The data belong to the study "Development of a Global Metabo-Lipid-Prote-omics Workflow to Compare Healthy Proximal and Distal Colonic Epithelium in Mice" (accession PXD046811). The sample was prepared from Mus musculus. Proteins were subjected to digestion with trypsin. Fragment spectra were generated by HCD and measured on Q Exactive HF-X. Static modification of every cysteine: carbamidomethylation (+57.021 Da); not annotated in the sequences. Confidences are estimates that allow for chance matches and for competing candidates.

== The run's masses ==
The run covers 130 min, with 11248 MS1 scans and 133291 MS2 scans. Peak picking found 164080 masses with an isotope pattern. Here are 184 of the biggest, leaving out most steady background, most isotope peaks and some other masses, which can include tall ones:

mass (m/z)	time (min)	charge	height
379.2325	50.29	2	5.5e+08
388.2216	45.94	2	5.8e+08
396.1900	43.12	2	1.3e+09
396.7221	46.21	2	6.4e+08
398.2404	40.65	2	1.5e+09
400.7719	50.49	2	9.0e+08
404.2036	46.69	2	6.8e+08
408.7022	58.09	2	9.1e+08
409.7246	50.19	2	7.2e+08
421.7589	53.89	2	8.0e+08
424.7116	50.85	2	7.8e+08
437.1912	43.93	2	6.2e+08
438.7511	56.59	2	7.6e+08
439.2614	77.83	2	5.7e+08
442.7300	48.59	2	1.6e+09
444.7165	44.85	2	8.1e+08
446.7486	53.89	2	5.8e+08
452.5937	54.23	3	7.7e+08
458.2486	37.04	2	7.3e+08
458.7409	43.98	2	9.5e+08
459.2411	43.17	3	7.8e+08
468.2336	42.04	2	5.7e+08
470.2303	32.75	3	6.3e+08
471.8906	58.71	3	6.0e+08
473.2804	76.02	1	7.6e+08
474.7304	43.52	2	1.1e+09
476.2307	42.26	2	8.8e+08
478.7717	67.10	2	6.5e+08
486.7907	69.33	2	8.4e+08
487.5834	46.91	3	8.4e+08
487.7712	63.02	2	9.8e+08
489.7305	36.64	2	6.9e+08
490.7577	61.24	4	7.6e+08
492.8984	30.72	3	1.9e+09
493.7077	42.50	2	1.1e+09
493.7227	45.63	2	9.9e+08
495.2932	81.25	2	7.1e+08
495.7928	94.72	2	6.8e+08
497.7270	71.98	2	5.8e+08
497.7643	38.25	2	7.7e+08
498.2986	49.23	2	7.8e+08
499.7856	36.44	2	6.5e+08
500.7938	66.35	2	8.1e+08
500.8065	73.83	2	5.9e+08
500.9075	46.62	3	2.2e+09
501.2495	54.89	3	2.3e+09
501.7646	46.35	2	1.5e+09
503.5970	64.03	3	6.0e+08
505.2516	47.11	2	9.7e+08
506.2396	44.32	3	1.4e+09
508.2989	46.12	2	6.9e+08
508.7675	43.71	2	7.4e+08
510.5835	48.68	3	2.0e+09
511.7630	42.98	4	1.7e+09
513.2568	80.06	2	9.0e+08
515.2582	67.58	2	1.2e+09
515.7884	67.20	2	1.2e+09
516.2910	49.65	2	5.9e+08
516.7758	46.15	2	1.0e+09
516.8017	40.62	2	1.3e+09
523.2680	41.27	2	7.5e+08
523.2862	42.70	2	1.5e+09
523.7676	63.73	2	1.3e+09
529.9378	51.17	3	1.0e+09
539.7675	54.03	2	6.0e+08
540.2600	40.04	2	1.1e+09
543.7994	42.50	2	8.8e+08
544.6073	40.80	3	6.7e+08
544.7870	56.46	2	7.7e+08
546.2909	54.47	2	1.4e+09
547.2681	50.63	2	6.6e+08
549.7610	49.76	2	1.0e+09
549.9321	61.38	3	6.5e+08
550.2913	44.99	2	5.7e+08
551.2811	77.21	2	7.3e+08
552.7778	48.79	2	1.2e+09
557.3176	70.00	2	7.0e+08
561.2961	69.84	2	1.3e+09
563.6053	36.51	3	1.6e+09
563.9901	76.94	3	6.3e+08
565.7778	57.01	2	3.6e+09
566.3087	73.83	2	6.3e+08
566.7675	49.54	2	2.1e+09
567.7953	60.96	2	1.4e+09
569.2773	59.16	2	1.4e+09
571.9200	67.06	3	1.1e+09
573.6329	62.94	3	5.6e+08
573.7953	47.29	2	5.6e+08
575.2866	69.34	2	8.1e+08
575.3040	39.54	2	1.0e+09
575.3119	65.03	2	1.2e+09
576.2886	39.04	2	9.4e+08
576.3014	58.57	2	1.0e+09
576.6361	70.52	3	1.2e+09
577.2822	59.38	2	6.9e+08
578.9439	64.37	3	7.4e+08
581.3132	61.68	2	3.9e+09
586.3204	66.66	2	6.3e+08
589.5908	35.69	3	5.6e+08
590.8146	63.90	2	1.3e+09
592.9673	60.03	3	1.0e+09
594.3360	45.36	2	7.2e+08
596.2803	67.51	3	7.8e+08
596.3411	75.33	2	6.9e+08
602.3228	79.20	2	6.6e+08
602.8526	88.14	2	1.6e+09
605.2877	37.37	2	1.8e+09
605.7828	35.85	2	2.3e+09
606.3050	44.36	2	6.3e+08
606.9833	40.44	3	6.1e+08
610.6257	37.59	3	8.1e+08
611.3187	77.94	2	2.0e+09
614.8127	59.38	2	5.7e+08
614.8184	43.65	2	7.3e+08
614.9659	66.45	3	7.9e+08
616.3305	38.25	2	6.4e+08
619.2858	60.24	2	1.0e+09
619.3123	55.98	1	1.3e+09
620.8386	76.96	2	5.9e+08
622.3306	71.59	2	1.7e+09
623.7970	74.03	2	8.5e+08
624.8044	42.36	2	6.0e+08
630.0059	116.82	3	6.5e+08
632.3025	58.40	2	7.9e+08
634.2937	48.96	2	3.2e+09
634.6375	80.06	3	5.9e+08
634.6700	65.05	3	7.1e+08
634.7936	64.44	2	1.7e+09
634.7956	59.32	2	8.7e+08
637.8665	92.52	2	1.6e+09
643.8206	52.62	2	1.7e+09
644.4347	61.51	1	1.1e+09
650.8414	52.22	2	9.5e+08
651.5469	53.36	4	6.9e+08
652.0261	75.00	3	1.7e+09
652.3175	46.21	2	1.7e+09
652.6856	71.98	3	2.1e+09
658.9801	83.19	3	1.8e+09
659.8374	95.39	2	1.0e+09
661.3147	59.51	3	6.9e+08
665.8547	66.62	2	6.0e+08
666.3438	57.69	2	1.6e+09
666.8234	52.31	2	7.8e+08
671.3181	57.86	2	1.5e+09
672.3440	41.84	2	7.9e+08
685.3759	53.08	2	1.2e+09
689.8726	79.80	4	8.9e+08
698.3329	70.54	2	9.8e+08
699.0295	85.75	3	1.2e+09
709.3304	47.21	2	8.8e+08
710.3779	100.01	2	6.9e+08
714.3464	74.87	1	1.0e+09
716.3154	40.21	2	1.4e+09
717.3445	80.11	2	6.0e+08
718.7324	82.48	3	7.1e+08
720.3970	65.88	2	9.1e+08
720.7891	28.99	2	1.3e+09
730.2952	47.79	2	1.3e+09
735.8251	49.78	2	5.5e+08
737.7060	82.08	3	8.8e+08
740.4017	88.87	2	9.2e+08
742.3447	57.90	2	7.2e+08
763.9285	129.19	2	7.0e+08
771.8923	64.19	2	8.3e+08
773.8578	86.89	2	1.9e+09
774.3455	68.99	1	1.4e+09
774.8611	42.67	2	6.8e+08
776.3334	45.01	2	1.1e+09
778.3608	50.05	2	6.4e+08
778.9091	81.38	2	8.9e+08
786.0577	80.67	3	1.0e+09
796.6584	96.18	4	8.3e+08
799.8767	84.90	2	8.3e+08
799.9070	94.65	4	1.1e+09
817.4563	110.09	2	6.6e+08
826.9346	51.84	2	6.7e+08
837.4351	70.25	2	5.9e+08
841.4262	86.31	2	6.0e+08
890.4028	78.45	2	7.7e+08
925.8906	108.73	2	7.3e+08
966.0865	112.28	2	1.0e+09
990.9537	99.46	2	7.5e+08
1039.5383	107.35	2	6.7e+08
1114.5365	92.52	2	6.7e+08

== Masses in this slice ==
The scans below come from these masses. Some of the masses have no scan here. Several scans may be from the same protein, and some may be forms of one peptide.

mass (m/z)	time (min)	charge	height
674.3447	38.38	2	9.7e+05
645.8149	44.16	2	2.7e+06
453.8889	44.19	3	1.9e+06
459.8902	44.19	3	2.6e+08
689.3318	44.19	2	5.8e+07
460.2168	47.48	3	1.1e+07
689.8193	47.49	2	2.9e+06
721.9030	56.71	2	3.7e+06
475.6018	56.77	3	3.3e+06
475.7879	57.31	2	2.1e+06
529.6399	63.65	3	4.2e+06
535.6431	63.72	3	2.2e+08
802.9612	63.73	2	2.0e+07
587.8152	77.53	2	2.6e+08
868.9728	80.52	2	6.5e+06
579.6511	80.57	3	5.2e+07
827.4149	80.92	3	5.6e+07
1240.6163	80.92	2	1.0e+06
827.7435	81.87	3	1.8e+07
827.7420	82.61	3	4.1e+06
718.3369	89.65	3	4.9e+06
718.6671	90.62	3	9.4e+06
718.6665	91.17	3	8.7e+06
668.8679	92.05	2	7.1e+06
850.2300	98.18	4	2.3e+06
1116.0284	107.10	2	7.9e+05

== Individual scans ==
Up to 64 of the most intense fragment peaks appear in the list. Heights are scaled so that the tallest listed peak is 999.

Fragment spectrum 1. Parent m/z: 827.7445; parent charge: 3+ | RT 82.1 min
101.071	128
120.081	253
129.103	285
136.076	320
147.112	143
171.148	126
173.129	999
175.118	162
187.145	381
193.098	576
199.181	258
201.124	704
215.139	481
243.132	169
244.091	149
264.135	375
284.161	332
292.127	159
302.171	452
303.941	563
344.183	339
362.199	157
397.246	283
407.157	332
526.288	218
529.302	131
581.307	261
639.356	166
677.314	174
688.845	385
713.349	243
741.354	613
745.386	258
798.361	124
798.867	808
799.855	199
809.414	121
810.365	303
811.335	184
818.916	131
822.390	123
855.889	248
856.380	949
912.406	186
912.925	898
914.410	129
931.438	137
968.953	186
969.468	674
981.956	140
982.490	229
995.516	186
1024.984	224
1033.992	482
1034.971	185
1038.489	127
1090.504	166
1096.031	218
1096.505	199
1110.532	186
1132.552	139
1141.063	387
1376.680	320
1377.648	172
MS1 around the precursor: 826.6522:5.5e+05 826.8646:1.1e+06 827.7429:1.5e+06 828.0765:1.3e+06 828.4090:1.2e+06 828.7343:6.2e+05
Match: TVTLELLDN[+0.9840]GAGADATKNDGVYSR, confident
Fragment matches: [(136.076, "Imm-Y"), (173.129, "a2"), (175.118, "y1"), (187.145, "internal TL-28"), (201.124, "b2"), (215.139, "internal TL"), (243.132, "internal LE"), (244.091, "internal N[+0.9840]GA"), (284.161, "b3-18"), (302.171, "b3"), (344.183, "internal TLE"), (397.246, "b4-18"), (526.288, "b5-18"), (581.307, "y5"), (677.314, "y13^2+"), (741.354, "y15^2+"), (798.867, "y16^2+"), (810.365, "y7"), (856.380, "y17^2+"), (912.925, "y18^2+"), (969.468, "y19^2+"), (982.490, "b9-18"), (1024.984, "y20-18^2+"), (1033.992, "y20^2+"), (1132.552, "y22-17^2+"), (1141.063, "y22^2+")]

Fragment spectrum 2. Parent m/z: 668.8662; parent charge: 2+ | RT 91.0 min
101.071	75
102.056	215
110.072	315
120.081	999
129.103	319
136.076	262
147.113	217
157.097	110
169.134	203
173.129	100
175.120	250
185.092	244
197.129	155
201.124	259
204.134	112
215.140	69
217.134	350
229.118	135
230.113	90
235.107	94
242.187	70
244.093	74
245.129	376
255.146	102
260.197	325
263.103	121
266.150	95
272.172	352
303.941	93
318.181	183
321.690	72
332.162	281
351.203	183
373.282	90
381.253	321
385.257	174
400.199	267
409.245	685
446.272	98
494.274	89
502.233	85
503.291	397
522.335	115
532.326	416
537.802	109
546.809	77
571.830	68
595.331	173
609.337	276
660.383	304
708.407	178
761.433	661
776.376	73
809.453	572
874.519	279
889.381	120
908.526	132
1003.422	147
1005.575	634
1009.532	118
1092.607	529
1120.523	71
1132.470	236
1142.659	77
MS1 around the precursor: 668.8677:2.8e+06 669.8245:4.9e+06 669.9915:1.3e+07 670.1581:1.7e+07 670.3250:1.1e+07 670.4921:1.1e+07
Match: FPSPVTVYASIR, confident
Fragment matches: [(120.081, "Imm-F"), (136.076, "Imm-Y"), (175.120, "y1"), (217.134, "a2"), (245.129, "b2"), (332.162, "b3"), (446.272, "y4"), (503.291, "y9^2+"), (537.802, "y10-18^2+"), (546.809, "y10^2+"), (595.331, "y11^2+"), (609.337, "y5"), (708.407, "y6"), (809.453, "y7"), (908.526, "y8"), (1005.575, "y9"), (1092.607, "y10")]
Another precursor seems to contribute: VYHPDYNNELTQFLPR, charge 3, m/z 669.33; its peaks: y2 272.172, y3 385.257, b3 400.199, y4 532.326, y5 660.383, y6 761.433, y7 874.519, b7 889.381, b9 1132.470

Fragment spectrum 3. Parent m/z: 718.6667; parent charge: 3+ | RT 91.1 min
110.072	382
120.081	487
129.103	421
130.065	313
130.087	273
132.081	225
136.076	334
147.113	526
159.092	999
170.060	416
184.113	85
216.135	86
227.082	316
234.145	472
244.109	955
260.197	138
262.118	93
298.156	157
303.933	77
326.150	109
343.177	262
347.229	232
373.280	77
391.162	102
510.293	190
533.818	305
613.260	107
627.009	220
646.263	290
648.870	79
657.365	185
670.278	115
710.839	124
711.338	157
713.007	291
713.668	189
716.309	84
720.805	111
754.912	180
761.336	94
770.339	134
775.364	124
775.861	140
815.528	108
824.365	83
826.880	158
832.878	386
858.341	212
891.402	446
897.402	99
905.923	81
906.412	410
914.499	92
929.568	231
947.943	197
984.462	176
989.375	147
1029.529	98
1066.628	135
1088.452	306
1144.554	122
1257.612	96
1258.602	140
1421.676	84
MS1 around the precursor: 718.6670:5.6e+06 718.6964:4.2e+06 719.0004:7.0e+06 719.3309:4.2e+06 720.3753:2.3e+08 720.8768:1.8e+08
Match: WGVFNEYNN[+0.9840]DEKFYLSK, probable
Fragment matches: [(120.081, "Imm-F"), (129.103, "y1-18"), (130.087, "y1-17"), (136.076, "Imm-Y"), (147.113, "y1"), (159.092, "Imm-W"), (216.135, "y2-18"), (234.145, "y2"), (244.109, "b2"), (262.118, "internal FN"), (343.177, "b3"), (347.229, "y3"), (391.162, "internal FNE"), (510.293, "y4"), (657.365, "y5"), (711.338, "y11^2+"), (716.309, "b6-17"), (775.861, "y12^2+"), (824.365, "y13-17^2+"), (832.878, "y13^2+"), (897.402, "y14-18^2+"), (906.412, "y14^2+"), (914.499, "y7"), (984.462, "y16^2+"), (1029.529, "y8"), (1144.554, "y9"), (1258.602, "y10"), (1421.676, "y11")]

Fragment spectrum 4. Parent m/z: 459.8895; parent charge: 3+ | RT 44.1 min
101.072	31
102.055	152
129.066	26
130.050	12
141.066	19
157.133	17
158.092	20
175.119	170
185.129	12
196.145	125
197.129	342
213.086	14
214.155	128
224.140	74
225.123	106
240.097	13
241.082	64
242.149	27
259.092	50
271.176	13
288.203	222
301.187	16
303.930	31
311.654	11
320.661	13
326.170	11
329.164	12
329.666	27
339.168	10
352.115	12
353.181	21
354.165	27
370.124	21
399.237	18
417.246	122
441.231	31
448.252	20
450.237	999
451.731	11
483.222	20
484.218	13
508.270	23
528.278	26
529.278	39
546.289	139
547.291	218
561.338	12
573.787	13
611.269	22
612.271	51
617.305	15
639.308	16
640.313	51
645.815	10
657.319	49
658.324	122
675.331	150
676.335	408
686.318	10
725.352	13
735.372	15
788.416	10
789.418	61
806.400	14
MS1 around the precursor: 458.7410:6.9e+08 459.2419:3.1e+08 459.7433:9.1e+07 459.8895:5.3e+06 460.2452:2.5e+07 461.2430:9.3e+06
Match: SGSMLNDDRLNR, probable
Fragment matches: [(158.092, "y1-17"), (175.119, "y1"), (451.731, "y7^2+"), (508.270, "y8^2+"), (573.787, "y9^2+"), (617.305, "y10^2+"), (645.815, "y11^2+")]

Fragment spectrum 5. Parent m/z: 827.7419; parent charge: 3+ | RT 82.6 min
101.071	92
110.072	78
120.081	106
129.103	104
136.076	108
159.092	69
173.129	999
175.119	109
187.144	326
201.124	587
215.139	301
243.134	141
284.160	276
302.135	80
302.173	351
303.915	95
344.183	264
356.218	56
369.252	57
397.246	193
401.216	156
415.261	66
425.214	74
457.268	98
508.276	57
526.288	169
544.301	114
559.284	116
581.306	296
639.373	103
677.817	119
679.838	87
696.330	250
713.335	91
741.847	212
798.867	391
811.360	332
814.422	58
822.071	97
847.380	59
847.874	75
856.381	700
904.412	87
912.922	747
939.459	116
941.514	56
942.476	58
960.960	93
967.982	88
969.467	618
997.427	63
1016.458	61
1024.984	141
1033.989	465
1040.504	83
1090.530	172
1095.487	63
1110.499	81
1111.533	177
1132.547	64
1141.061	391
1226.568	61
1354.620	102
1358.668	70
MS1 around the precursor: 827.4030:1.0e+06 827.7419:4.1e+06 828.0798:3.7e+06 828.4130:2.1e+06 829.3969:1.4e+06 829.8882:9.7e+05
Same precursor as scan 1. A modification may sit on another residue here, which would move the fragments between the two sites. The peaks in common include scan 1's y1, y5, y16^2+, y17^2+, y18^2+, y19^2+, y20^2+ and y22^2+.
Match: TVTLELLDNGAGADATKN[+0.9840]DGVYSR, confident
Fragment matches: [(136.076, "Imm-Y"), (173.129, "a2"), (175.119, "y1"), (187.144, "internal TL-28"), (201.124, "b2"), (215.139, "internal TL"), (243.134, "internal LE"), (284.160, "b3-18"), (302.173, "b3"), (344.183, "internal TLE"), (356.218, "internal LEL"), (397.246, "b4-18"), (415.261, "b4"), (425.214, "y3"), (457.268, "internal TLEL"), (526.288, "b5-18"), (544.301, "b5"), (581.306, "y5"), (639.373, "b6-18"), (677.817, "y13^2+"), (696.330, "y6"), (713.335, "y14^2+"), (741.847, "y15^2+"), (798.867, "y16^2+"), (811.360, "y7"), (822.071, "precursor-17^3+"), (847.380, "y17-18^2+"), (847.874, "y17-17^2+"), (856.381, "y17^2+"), (904.412, "y18-17^2+"), (912.922, "y18^2+"), (939.459, "y8"), (960.960, "y19-17^2+"), (969.467, "y19^2+"), (1024.984, "y20-18^2+"), (1033.989, "y20^2+"), (1040.504, "y9"), (1090.530, "y21^2+"), (1111.533, "y10"), (1132.547, "y22-17^2+"), (1141.061, "y22^2+"), (1226.568, "y11"), (1354.620, "y13")]

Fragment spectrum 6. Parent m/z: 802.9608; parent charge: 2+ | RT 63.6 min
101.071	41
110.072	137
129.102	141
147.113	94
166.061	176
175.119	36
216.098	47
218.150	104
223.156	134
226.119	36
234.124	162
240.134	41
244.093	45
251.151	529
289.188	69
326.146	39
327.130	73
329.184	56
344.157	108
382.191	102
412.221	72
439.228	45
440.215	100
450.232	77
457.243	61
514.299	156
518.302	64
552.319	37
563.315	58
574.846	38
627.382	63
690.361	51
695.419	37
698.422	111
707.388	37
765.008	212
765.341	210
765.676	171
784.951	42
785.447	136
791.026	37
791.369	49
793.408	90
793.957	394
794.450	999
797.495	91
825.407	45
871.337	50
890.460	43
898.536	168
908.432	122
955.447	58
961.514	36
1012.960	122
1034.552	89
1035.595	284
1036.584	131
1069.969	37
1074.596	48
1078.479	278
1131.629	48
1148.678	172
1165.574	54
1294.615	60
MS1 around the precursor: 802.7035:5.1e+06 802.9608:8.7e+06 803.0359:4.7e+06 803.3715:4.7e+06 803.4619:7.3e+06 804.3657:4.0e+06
Match: QSGAIIHTVALGPAAAK, confident
Fragment matches: [(101.071, "a1"), (110.072, "Imm-H"), (129.102, "y1-18"), (147.113, "y1"), (216.098, "b2"), (218.150, "y2"), (226.119, "internal GPA"), (240.134, "internal PAA"), (289.188, "y3"), (326.146, "b4-18"), (327.130, "b4-17"), (329.184, "internal SGAI"), (344.157, "b4"), (439.228, "b5-18"), (440.215, "b5-17"), (457.243, "b5"), (514.299, "y6"), (518.302, "y11^2+"), (552.319, "b6-18"), (574.846, "y12^2+"), (627.382, "y7"), (690.361, "b7-17"), (695.419, "y15^2+"), (698.422, "y8"), (707.388, "b7"), (793.957, "precursor-18^2+"), (794.450, "precursor-17^2+"), (797.495, "y9"), (898.536, "y10"), (961.514, "b10-17"), (1035.595, "y11"), (1074.596, "b11-17"), (1148.678, "y12")]
Another precursor seems to contribute: LHMDMENLQEEKDTEISSTR, charge 3, m/z 802.70; its peaks: y1 175.119, b2 251.151, b3 382.191, y4 450.232, y5 563.315, y7 793.408, y8 908.432, y10 1165.574, y11 1294.615

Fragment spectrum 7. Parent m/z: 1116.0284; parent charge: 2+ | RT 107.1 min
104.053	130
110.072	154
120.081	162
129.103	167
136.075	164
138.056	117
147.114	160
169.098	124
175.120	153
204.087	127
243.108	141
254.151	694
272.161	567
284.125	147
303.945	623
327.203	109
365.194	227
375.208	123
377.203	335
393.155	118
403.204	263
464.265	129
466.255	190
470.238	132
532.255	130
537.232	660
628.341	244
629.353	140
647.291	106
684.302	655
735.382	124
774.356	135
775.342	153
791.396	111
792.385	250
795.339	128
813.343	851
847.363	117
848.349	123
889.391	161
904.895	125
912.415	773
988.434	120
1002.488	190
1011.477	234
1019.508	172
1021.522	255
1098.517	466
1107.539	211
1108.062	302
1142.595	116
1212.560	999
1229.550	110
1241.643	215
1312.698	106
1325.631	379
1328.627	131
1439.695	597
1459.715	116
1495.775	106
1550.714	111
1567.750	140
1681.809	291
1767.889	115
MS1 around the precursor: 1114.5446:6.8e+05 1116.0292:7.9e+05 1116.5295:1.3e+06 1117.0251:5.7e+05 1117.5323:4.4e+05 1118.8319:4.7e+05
Match: ASIMFNQNINSVVEFCTEK, confident
Fragment matches: [(104.053, "Imm-M"), (120.081, "Imm-F"), (129.103, "y1-18"), (147.114, "y1"), (243.108, "internal NQ"), (254.151, "b3-18"), (272.161, "b3"), (375.208, "a4"), (377.203, "y3"), (403.204, "b4"), (470.238, "internal NQNI"), (532.255, "b5-18"), (537.232, "y4"), (647.291, "b6-17"), (684.302, "y5"), (774.356, "b7-18"), (775.342, "b7-17"), (792.385, "b7"), (795.339, "y6-18"), (813.343, "y6"), (889.391, "b8-17"), (912.415, "y7"), (1002.488, "b9-17"), (1011.477, "y8"), (1019.508, "b9"), (1098.517, "y9"), (1212.560, "y10"), (1325.631, "y11"), (1439.695, "y12"), (1550.714, "y13-17"), (1567.750, "y13"), (1681.809, "y14")]

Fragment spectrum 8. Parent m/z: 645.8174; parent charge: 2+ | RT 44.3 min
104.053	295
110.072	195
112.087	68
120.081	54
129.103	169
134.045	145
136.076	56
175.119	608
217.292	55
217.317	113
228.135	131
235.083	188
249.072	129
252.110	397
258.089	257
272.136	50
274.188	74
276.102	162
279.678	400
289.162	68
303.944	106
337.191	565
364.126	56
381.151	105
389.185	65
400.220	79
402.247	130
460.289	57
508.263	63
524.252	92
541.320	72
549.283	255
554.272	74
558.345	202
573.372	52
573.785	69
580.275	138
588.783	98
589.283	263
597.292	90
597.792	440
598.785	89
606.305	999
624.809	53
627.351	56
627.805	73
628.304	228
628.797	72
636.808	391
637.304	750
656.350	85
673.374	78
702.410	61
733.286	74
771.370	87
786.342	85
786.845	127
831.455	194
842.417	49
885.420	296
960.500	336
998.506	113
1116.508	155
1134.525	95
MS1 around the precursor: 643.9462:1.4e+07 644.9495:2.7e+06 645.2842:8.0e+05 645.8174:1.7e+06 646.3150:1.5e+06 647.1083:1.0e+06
Relative to scan 4, this peptide measures about 87.03 Da lighter. The two peak together, so the shorter may have broken off the longer in the ion source. Recurring here: scan 4's y1, y8^2+ and y9^2+.
Match: GSMLNDDRLNR, confident
Fragment matches: [(104.053, "Imm-M"), (112.087, "Imm-R-17"), (175.119, "y1"), (228.135, "internal LN"), (258.089, "b3-18"), (272.136, "y2-17"), (276.102, "b3"), (289.162, "y2"), (337.191, "y5^2+"), (389.185, "b4"), (402.247, "y3"), (508.263, "y8^2+"), (541.320, "y4-17"), (558.345, "y4"), (573.785, "y9^2+"), (636.808, "precursor-18^2+"), (637.304, "precursor-17^2+"), (656.350, "y5-17"), (673.374, "y5"), (733.286, "b7"), (771.370, "y6-17"), (885.420, "y7-17"), (998.506, "y8-17"), (1116.508, "b10")]

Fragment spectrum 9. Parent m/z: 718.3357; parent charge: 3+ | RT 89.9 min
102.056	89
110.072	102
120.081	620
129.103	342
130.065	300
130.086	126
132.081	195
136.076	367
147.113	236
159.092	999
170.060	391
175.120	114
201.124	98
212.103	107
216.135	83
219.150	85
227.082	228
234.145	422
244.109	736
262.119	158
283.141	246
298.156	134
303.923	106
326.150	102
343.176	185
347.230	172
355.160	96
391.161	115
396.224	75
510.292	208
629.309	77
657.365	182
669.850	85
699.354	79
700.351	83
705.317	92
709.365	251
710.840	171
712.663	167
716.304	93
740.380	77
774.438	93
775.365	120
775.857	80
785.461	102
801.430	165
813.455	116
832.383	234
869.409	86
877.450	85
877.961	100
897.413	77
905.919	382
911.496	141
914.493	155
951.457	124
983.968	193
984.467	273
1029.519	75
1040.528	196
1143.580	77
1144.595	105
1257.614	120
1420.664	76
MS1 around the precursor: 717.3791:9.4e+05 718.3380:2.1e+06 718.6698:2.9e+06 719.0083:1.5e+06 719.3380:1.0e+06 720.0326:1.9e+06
Compared with scan 3, the neutral mass is about 0.99 Da lighter. Shared peaks include scan 3's b3, y1, y2, y3, y4, y5, y7 and y8. Moved by the same mass, divided by the ion's charge: scan 3's y9 to 1143.580, y10 to 1257.614, y11 to 1420.664, y11^2+ to 710.840, y12^2+ to 775.365.
Match: WGVFNEYNNDEKFYLSK, confident
Fragment matches: [(102.056, "Imm-E"), (120.081, "Imm-F"), (129.103, "y1-18"), (130.086, "y1-17"), (136.076, "Imm-Y"), (147.113, "y1"), (159.092, "Imm-W"), (201.124, "internal LS"), (216.135, "y2-18"), (234.145, "y2"), (244.109, "b2"), (262.119, "internal FN"), (343.176, "b3"), (347.230, "y3"), (391.161, "internal FNE"), (510.292, "y4"), (629.309, "y10^2+"), (657.365, "y5"), (710.840, "y11^2+"), (712.663, "precursor-17^3+"), (716.304, "b6-17"), (775.365, "y12^2+"), (785.461, "y6"), (832.383, "y13^2+"), (897.413, "y14-17^2+"), (905.919, "y14^2+"), (914.493, "y7"), (983.968, "y16^2+"), (984.467, "y16^2+ M+1"), (1029.519, "y8"), (1143.580, "y9"), (1257.614, "y10"), (1420.664, "y11")]

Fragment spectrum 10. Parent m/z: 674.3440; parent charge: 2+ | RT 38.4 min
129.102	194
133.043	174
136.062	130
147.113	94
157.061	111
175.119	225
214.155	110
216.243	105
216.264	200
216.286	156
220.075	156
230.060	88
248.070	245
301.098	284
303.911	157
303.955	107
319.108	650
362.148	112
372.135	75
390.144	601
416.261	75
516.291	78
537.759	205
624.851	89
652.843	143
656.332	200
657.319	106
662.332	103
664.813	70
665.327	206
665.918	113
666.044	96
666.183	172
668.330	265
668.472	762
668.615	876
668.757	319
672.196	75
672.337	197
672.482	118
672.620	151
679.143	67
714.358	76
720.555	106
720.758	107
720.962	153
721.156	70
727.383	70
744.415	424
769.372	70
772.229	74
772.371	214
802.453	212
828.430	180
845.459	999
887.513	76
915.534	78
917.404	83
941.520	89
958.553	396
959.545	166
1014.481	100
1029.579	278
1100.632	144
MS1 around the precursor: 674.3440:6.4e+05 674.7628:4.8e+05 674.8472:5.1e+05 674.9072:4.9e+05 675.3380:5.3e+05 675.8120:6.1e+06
Match: CSAAITGK[+43.0058]NQVR, probable
Fragment matches: [(133.043, "a1"), (175.119, "y1"), (220.075, "a2"), (230.060, "b2-18"), (248.070, "b2"), (301.098, "b3-18"), (319.108, "b3"), (362.148, "a4"), (372.135, "b4-18"), (390.144, "b4"), (516.291, "y4"), (537.759, "b10^2+"), (727.383, "y6-17"), (744.415, "y6"), (828.430, "y7-17"), (845.459, "y7"), (941.520, "y8-17"), (958.553, "y8"), (1029.579, "y9"), (1100.632, "y10")]

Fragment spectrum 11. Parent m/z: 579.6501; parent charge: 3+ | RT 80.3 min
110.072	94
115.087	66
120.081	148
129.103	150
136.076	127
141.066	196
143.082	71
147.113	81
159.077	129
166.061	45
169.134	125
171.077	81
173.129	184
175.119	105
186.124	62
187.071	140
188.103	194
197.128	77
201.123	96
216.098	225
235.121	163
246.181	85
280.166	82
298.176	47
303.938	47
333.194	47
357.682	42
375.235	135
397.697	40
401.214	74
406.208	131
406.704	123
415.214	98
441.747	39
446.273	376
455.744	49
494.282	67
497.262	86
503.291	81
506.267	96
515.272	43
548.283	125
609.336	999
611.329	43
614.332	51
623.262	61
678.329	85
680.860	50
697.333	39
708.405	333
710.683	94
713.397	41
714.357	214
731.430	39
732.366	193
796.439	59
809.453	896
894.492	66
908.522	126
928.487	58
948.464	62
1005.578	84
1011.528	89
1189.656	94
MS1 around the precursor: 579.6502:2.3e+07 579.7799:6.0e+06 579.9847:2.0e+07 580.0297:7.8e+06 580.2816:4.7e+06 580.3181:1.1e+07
Against scan 2, the neutral mass is about 400.21 Da heavier. Shared peaks include that scan's y1, y4, y5, y6, y7, y8, y9 and y9^2+. Moved by the same mass: that scan's b3 to 732.366 (b7 here).
Match: NTGKFPSPVTVYASIR, confident
Fragment matches: [(120.081, "Imm-F"), (136.076, "Imm-Y"), (141.066, "internal TG-18"), (159.077, "internal TG"), (169.134, "internal PV-28"), (173.129, "internal VT-28"), (175.119, "y1"), (186.124, "internal GK"), (188.103, "a2"), (197.128, "internal PV"), (201.123, "internal VT"), (216.098, "b2"), (280.166, "internal PVT-18"), (298.176, "internal PVT"), (333.194, "internal GKF"), (357.682, "b7-18^2+"), (375.235, "y3"), (401.214, "b4"), (406.208, "b8-18^2+"), (406.704, "b8-17^2+"), (415.214, "b8^2+"), (446.273, "y4"), (455.744, "b9-18^2+"), (494.282, "y9-18^2+"), (503.291, "y9^2+"), (506.267, "b10-18^2+"), (515.272, "b10^2+"), (548.283, "b5"), (609.336, "y5"), (708.405, "y6"), (714.357, "b7-18"), (732.366, "b7"), (809.453, "y7"), (908.522, "y8"), (928.487, "b9"), (1005.578, "y9"), (1011.528, "b10-18"), (1189.656, "y11")]

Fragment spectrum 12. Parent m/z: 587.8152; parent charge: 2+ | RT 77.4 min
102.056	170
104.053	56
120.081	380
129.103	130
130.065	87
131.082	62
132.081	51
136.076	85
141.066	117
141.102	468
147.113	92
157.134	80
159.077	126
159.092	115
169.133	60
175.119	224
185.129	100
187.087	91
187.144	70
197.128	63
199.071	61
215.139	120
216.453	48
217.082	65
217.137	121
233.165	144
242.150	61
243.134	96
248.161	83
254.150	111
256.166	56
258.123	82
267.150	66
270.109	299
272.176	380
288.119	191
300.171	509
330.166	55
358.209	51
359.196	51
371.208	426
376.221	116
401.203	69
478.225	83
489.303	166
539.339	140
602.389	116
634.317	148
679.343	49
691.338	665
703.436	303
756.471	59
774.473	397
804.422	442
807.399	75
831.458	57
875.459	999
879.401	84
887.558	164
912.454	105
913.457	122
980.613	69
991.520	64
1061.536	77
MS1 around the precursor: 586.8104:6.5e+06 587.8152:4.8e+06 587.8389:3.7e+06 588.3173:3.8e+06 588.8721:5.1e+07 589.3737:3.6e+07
Match: IWALGGVTSDR, confident
Fragment matches: [(159.092, "Imm-W"), (175.119, "y1"), (242.150, "internal ALG"), (272.176, "a2"), (300.171, "b2"), (371.208, "b3"), (478.225, "y4"), (634.317, "y6"), (691.338, "y7"), (804.422, "y8"), (875.459, "y9"), (1061.536, "y10")]
Another precursor seems to contribute: ASELATLIQTK, charge 2, m/z 587.84; its peaks: y1 147.113, b2 159.077, y2 248.161, b3 288.119, y3 376.221, b4 401.203, y4 489.303, y5 602.389, y6 703.436, y7 774.473, y8 887.558

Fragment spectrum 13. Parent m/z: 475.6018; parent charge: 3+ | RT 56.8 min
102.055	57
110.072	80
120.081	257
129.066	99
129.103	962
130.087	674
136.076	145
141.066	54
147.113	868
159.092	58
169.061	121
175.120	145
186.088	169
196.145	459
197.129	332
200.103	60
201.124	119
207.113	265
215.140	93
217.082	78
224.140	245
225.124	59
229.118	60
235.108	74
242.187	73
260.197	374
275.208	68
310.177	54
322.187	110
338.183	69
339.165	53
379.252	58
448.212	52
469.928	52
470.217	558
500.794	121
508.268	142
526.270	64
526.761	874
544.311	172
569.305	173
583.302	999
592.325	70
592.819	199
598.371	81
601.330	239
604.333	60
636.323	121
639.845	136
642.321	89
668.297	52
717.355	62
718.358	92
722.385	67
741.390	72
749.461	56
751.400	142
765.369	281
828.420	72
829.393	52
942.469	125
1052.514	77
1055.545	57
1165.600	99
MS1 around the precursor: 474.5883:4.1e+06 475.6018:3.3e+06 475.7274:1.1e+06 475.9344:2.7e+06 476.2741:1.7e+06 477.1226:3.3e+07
Match: none found

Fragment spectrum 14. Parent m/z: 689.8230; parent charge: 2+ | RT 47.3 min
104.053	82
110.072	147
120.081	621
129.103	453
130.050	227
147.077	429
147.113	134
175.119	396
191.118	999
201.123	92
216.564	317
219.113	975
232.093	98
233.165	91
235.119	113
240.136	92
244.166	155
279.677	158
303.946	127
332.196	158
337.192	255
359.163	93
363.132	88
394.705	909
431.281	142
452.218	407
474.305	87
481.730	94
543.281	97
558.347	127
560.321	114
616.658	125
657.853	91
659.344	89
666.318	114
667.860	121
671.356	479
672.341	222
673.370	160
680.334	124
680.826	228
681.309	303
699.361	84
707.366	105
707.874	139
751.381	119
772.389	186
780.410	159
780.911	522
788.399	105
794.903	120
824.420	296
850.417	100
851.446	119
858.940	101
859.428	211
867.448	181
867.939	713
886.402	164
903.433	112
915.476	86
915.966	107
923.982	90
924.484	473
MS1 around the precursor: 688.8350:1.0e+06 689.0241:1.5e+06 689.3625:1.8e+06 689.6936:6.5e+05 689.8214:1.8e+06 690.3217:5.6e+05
Relative to scan 8, this peptide measures about 88.01 Da heavier. Shared peaks include that scan's y1, y4 and y5.
Match: SGSMLN[+0.9840]DDRLNR, confident
Fragment matches: [(104.053, "Imm-M"), (175.119, "y1"), (232.093, "b3"), (363.132, "b4"), (394.705, "y6^2+"), (452.218, "y7^2+"), (558.347, "y4"), (673.370, "y5"), (680.826, "precursor-18^2+"), (681.309, "precursor-17^2+"), (788.399, "y6"), (886.402, "y7-17"), (903.433, "y7")]

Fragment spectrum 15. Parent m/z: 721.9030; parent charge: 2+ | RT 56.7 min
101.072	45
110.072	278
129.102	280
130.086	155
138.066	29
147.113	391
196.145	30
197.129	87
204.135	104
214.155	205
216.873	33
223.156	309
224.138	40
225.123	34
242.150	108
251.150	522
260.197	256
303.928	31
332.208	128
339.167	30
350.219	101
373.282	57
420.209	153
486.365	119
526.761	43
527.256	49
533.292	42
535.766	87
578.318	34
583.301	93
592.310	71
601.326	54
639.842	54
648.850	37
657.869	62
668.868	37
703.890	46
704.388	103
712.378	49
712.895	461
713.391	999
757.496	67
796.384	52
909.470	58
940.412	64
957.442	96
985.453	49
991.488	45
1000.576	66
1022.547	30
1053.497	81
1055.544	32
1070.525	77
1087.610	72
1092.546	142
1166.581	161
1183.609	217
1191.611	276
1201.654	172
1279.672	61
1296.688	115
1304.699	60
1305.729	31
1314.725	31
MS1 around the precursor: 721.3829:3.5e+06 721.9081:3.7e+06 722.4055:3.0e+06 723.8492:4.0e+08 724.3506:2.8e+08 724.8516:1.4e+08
Match: QLNSGADRDLLIK, confident
Fragment matches: [(101.072, "a1"), (129.102, "y1-18"), (130.086, "y1-17"), (147.113, "y1"), (214.155, "a2"), (224.138, "b2-18"), (225.123, "b2-17"), (242.150, "b2"), (260.197, "y2"), (339.167, "b3-17"), (373.282, "y3"), (486.365, "y4"), (526.761, "b10-18^2+"), (527.256, "b10-17^2+"), (535.766, "b10^2+"), (583.301, "b11-18^2+"), (592.310, "b11^2+"), (601.326, "y11^2+"), (639.842, "b12-18^2+"), (648.850, "b12^2+"), (657.869, "y12^2+"), (712.895, "precursor-18^2+"), (713.391, "precursor-17^2+"), (757.496, "y6"), (940.412, "b9-17"), (957.442, "b9"), (1000.576, "y9"), (1053.497, "b10-17"), (1070.525, "b10"), (1087.610, "y10"), (1166.581, "b11-17"), (1183.609, "b11"), (1201.654, "y11"), (1279.672, "b12-17"), (1296.688, "b12"), (1314.725, "y12")]
Another precursor seems to contribute: HLVTSEELISEGK, charge 2, m/z 721.38; its peaks: y2 204.135, b2 251.150, b3 350.219, y4 420.209, y5 533.292, b7 796.384, b8 909.470, y9 991.488, b9 1022.547, y10 1092.546, y11 1191.611, y12 1304.699

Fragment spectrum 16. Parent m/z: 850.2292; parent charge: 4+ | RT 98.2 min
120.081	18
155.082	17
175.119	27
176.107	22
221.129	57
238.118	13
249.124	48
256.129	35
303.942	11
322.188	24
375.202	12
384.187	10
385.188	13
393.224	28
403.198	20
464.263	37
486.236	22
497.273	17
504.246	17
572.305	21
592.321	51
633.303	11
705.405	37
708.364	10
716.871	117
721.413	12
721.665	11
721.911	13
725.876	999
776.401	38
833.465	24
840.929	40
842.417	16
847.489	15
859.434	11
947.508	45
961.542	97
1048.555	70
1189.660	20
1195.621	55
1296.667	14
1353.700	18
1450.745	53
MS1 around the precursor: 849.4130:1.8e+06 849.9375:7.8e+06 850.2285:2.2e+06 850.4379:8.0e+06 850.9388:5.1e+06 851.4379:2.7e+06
Match: AASATLPPITVTPVVNKNTGKFPSPVTVYASIR isolated at M+1, possible
Fragment matches: [(120.081, "Imm-F"), (175.119, "y1"), (384.187, "b5-18"), (497.273, "b6-18"), (961.542, "y27^3+"), (1189.660, "y11")]

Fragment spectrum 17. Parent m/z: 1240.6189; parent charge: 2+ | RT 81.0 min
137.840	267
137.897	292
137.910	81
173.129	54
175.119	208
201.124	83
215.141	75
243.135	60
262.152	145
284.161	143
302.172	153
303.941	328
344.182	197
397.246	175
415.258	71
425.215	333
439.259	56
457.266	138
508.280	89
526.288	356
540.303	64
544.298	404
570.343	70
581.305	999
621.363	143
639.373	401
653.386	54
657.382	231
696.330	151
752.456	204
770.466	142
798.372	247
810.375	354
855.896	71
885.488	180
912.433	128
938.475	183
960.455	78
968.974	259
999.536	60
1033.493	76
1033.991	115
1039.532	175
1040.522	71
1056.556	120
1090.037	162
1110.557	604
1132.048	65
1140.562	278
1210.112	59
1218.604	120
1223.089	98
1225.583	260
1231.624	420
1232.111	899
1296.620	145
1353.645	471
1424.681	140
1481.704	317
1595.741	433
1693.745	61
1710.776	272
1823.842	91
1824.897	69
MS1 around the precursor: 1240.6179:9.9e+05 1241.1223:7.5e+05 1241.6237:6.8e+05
Compared with scan 5, this peptide measures about 0.98 Da lighter. The peaks in common include scan 5's b2, b3, b4, b5, y1, y3, y5 and y6. Moved by the same mass: that scan's y7 to 810.375, y8 to 938.475, y10 to 1110.557, y11 to 1225.583, y13 to 1353.645.
Match: TVTLELLDNGAGADATKNDGVYSR, confident
Fragment matches: [(173.129, "a2"), (175.119, "y1"), (201.124, "b2"), (215.141, "internal TL"), (243.135, "internal LE"), (262.152, "y2"), (284.161, "b3-18"), (302.172, "b3"), (344.182, "internal TLE"), (397.246, "b4-18"), (415.258, "b4"), (425.215, "y3"), (457.266, "internal TLEL"), (526.288, "b5-18"), (544.298, "b5"), (581.305, "y5"), (639.373, "b6-18"), (657.382, "b6"), (696.330, "y6"), (752.456, "b7-18"), (770.466, "b7"), (798.372, "y16^2+"), (810.375, "y7"), (855.896, "y17^2+"), (885.488, "b8"), (912.433, "y18^2+"), (938.475, "y8"), (960.455, "y19-17^2+"), (968.974, "y19^2+"), (999.536, "b9"), (1033.493, "y20^2+"), (1033.991, "y20^2+ M+1"), (1056.556, "b10"), (1090.037, "y21^2+"), (1110.557, "y10"), (1132.048, "y22-17^2+"), (1140.562, "y22^2+"), (1225.583, "y11"), (1231.624, "precursor-18^2+"), (1232.111, "precursor-17^2+"), (1296.620, "y12"), (1353.645, "y13"), (1424.681, "y14"), (1481.704, "y15"), (1595.741, "y16"), (1693.745, "y17-17"), (1710.776, "y17"), (1823.842, "y18")]

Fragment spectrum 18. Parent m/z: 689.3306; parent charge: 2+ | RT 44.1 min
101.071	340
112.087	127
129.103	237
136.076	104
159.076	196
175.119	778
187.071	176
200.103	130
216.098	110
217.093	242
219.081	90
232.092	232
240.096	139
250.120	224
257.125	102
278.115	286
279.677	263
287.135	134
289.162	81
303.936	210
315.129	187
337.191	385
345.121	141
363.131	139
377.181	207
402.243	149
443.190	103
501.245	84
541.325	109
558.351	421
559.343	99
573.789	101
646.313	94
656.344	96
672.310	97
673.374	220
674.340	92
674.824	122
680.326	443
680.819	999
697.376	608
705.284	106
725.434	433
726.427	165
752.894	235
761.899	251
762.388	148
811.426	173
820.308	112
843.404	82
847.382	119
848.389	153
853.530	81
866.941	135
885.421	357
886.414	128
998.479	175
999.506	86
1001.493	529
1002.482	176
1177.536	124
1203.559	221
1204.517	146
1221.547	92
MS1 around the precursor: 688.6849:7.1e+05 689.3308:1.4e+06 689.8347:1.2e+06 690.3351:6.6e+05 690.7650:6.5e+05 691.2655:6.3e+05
Relative to scan 14, the neutral mass is about 0.98 Da lighter. Shared peaks include scan 14's b3, b4, y1, y4 and y5.
Match: SGSMLNDDRLNR, confident
Fragment matches: [(112.087, "Imm-R-17"), (175.119, "y1"), (232.092, "b3"), (289.162, "y2"), (345.121, "b4-18"), (363.131, "b4"), (402.243, "y3"), (541.325, "y4-17"), (558.351, "y4"), (573.789, "y9^2+"), (656.344, "y5-17"), (673.374, "y5"), (680.326, "precursor-18^2+"), (680.819, "precursor-17^2+"), (705.284, "b7"), (820.308, "b8"), (885.421, "y7-17"), (1203.559, "b11")]

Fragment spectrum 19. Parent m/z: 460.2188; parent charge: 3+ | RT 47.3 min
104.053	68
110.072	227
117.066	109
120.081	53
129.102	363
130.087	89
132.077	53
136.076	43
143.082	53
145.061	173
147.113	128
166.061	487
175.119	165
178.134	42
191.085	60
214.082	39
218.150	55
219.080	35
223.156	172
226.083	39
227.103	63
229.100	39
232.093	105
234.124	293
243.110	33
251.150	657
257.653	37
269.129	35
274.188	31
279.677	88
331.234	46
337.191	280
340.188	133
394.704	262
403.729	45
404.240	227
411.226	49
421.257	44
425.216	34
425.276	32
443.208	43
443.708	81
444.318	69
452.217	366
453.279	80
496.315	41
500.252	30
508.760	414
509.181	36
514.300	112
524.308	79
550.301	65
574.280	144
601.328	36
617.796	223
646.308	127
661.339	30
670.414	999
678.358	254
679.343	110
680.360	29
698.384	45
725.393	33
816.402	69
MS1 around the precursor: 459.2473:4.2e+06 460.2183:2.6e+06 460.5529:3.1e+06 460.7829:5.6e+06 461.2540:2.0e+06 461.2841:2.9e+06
The same neutral mass as scan 14, at another charge and at about the same time. Shared peaks include that scan's b3, y1, y6^2+ and y7^2+.
Match: SGSMLN[+0.9840]DDRLNR, confident
Fragment matches: [(104.053, "Imm-M"), (117.066, "a2"), (145.061, "b2"), (175.119, "y1"), (214.082, "b3-18"), (232.093, "b3"), (279.677, "y4^2+"), (337.191, "y5^2+"), (394.704, "y6^2+"), (443.708, "y7-17^2+"), (452.217, "y7^2+"), (500.252, "y8-17^2+"), (508.760, "y8^2+"), (574.280, "y9^2+"), (617.796, "y10^2+"), (646.308, "y11^2+")]

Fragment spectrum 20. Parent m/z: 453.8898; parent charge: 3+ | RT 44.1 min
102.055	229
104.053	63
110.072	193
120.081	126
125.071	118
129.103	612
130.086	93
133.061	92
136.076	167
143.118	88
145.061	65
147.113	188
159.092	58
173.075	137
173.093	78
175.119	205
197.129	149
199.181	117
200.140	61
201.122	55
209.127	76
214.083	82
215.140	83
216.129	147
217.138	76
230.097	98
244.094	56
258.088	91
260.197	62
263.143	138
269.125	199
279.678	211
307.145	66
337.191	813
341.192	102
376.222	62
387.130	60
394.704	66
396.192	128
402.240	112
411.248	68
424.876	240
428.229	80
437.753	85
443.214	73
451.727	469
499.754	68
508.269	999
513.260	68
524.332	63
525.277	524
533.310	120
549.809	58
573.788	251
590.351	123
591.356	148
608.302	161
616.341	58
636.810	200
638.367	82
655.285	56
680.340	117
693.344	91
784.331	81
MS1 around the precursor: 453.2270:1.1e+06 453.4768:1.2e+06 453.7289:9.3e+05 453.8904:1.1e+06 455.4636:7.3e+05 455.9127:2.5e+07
Compared with scan 4, the neutral mass is about 18.00 Da lighter. Recurring here: scan 4's y1, y7^2+, y8^2+ and y9^2+. Shifted by that mass, divided by the ion's charge: that scan's y10^2+ to 608.302, y11^2+ to 636.810.
Match: SGS[-18.0106]MLNDDRLNR, probable
Fragment matches: [(104.053, "Imm-M"), (145.061, "b2"), (175.119, "y1"), (214.083, "b3"), (279.678, "y4^2+"), (337.191, "y5^2+"), (394.704, "y6^2+"), (424.876, "y11^3+"), (443.214, "y7-17^2+"), (451.727, "y7^2+"), (499.754, "y8-17^2+"), (508.269, "y8^2+"), (573.788, "y9^2+"), (608.302, "y10^2+"), (636.810, "y11^2+")]

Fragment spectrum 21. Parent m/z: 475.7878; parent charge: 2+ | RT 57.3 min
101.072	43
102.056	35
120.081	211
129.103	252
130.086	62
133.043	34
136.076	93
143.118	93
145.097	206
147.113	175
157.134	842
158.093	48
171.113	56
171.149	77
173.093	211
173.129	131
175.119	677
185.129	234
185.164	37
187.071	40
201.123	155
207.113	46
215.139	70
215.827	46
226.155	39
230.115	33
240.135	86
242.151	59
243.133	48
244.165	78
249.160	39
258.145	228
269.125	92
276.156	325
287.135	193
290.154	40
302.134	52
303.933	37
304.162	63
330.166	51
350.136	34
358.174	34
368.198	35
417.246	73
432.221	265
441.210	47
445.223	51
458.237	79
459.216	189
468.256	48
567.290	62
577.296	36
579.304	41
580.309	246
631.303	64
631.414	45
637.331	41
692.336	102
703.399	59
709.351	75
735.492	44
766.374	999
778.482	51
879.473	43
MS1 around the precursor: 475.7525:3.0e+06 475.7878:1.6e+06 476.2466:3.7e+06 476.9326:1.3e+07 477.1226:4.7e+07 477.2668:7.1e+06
Match: TAFTVIK[+43.0058]K, possible
Fragment matches: [(120.081, "Imm-F"), (129.103, "y1-18"), (130.086, "y1-17"), (145.097, "a2"), (147.113, "y1"), (173.093, "b2"), (631.414, "y5"), (778.482, "y6")]

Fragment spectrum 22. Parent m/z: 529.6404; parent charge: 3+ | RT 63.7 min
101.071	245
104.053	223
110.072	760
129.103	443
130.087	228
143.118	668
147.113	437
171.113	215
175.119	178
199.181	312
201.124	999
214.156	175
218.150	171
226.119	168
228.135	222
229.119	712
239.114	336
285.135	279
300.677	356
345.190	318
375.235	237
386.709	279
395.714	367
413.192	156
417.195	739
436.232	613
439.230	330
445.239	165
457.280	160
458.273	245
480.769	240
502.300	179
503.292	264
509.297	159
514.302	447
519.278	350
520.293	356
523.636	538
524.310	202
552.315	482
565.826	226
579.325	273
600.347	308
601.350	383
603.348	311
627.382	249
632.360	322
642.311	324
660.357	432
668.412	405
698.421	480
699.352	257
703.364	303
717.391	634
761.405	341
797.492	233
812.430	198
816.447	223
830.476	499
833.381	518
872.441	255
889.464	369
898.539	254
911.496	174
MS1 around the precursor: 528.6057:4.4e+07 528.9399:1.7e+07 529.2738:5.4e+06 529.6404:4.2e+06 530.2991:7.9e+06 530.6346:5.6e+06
Match: QSGAIIHT[-18.0106]VALGPAAAK, possible or QS[-18.0106]GAIIHTVALGPAAAK, unlikely
Fragment matches, taking the likeliest candidate: [(101.071, "a1"), (110.072, "Imm-H"), (129.103, "y1-18"), (130.087, "y1-17"), (147.113, "y1"), (201.124, "y2-17"), (218.150, "y2"), (226.119, "internal GPA"), (345.190, "b7-18^2+"), (386.709, "b8-18^2+"), (395.714, "b8^2+"), (439.230, "b5-18"), (457.280, "y5"), (480.769, "b10^2+"), (509.297, "y11^2+"), (514.302, "y6"), (523.636, "precursor-18^3+"), (552.315, "b6-18"), (565.826, "b12^2+"), (627.382, "y7"), (698.421, "y8"), (797.492, "y9")]

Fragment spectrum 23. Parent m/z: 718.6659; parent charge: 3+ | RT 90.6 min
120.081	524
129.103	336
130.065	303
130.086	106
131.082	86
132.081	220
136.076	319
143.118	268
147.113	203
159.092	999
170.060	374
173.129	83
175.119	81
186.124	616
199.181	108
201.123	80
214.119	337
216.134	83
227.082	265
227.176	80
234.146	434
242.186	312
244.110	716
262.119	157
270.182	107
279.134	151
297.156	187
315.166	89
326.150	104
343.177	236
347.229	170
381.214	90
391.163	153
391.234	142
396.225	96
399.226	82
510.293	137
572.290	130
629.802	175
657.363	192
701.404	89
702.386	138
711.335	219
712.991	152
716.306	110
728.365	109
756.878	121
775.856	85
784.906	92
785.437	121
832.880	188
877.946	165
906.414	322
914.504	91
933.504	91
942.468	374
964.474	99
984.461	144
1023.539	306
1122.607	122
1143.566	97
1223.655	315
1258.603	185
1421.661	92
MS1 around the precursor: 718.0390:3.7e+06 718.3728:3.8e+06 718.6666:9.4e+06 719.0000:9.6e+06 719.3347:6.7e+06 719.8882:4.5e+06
The same precursor as scan 3. A modification may sit on another residue here, which would move the fragments between the two sites. The peaks in common include that scan's y7, y10, y11, y11^2+, y12^2+, y13^2+, y14^2+ and y16^2+.
Match: WGVFNEYN[+0.9840]NDEKFYLSK, confident
Fragment matches: [(120.081, "Imm-F"), (129.103, "y1-18"), (130.086, "y1-17"), (136.076, "Imm-Y"), (147.113, "y1"), (159.092, "Imm-W"), (173.129, "internal LS-28"), (201.123, "internal LS"), (216.134, "y2-18"), (234.146, "y2"), (244.110, "b2"), (262.119, "internal FN"), (343.177, "b3"), (347.229, "y3"), (391.163, "internal FNE"), (510.293, "y4"), (572.290, "y9^2+"), (629.802, "y10^2+"), (657.363, "y5"), (711.335, "y11^2+"), (712.991, "precursor-17^3+"), (716.306, "b6-17"), (775.856, "y12^2+"), (832.880, "y13^2+"), (906.414, "y14^2+"), (914.504, "y7"), (984.461, "y16^2+"), (1143.566, "y9"), (1258.603, "y10"), (1421.661, "y11")]

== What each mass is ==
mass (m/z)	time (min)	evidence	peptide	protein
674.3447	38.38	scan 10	CSAAITGK[+43.0058]NQVR	Clca1
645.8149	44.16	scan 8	GSMLNDDRLNR	Clca1
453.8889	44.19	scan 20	SGS[-18.0106]MLNDDRLNR	Clca1
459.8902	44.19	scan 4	SGSMLNDDRLNR	Clca1
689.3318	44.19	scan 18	SGSMLNDDRLNR	Clca1
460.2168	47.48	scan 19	SGSMLN[+0.9840]DDRLNR	Clca1
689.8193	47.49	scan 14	SGSMLN[+0.9840]DDRLNR	Clca1
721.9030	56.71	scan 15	QLNSGADRDLLIK	Clca1
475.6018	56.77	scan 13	not assigned	-
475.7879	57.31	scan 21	TAFTVIK[+43.0058]K (only a guess)	Clca1, if the peptide is right
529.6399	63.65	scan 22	QSGAIIHT[-18.0106]VALGPAAAK (only a guess)	Clca1, if the peptide is right
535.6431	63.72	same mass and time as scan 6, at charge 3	QSGAIIHTVALGPAAAK	Clca1
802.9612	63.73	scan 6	QSGAIIHTVALGPAAAK	Clca1
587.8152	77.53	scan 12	IWALGGVTSDR	Clca1
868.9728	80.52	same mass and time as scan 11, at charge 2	NTGKFPSPVTVYASIR	Clca1
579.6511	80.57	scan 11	NTGKFPSPVTVYASIR	Clca1
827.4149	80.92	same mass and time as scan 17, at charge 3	TVTLELLDNGAGADATKNDGVYSR	Clca1
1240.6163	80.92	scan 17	TVTLELLDNGAGADATKNDGVYSR	Clca1
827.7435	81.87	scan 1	TVTLELLDN[+0.9840]GAGADATKNDGVYSR	Clca1
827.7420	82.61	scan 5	TVTLELLDNGAGADATKN[+0.9840]DGVYSR	Clca1
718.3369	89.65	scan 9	WGVFNEYNNDEKFYLSK	Clca1
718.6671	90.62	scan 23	WGVFNEYN[+0.9840]NDEKFYLSK	Clca1
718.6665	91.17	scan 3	WGVFNEYNN[+0.9840]DEKFYLSK	Clca1
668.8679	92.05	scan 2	FPSPVTVYASIR	Clca1
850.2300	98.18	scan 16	AASATLPPITVTPVVNKNTGKFPSPVTVYASIR isolated at M+1 (uncertain)	Clca1, if the peptide is right
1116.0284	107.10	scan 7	ASIMFNQNINSVVEFCTEK	Clca1

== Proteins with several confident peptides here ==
- Scans 1, 2, 3, 4, 5, 6, 7, 8, 9, 10, 11, 12, 14, 15, 17, 18, 19, 20 and 23: 11 peptides of Calcium-activated chloride channel regulator 1 (Clca1, Q9D7Z6). These scans cover residues 163-179, 187-198, 236-254, 315-326, 362-374, 428-444, 601-616, 638-661 and 676-686 of its 913 residues. Scans 16, 21 and 22 may belong here too.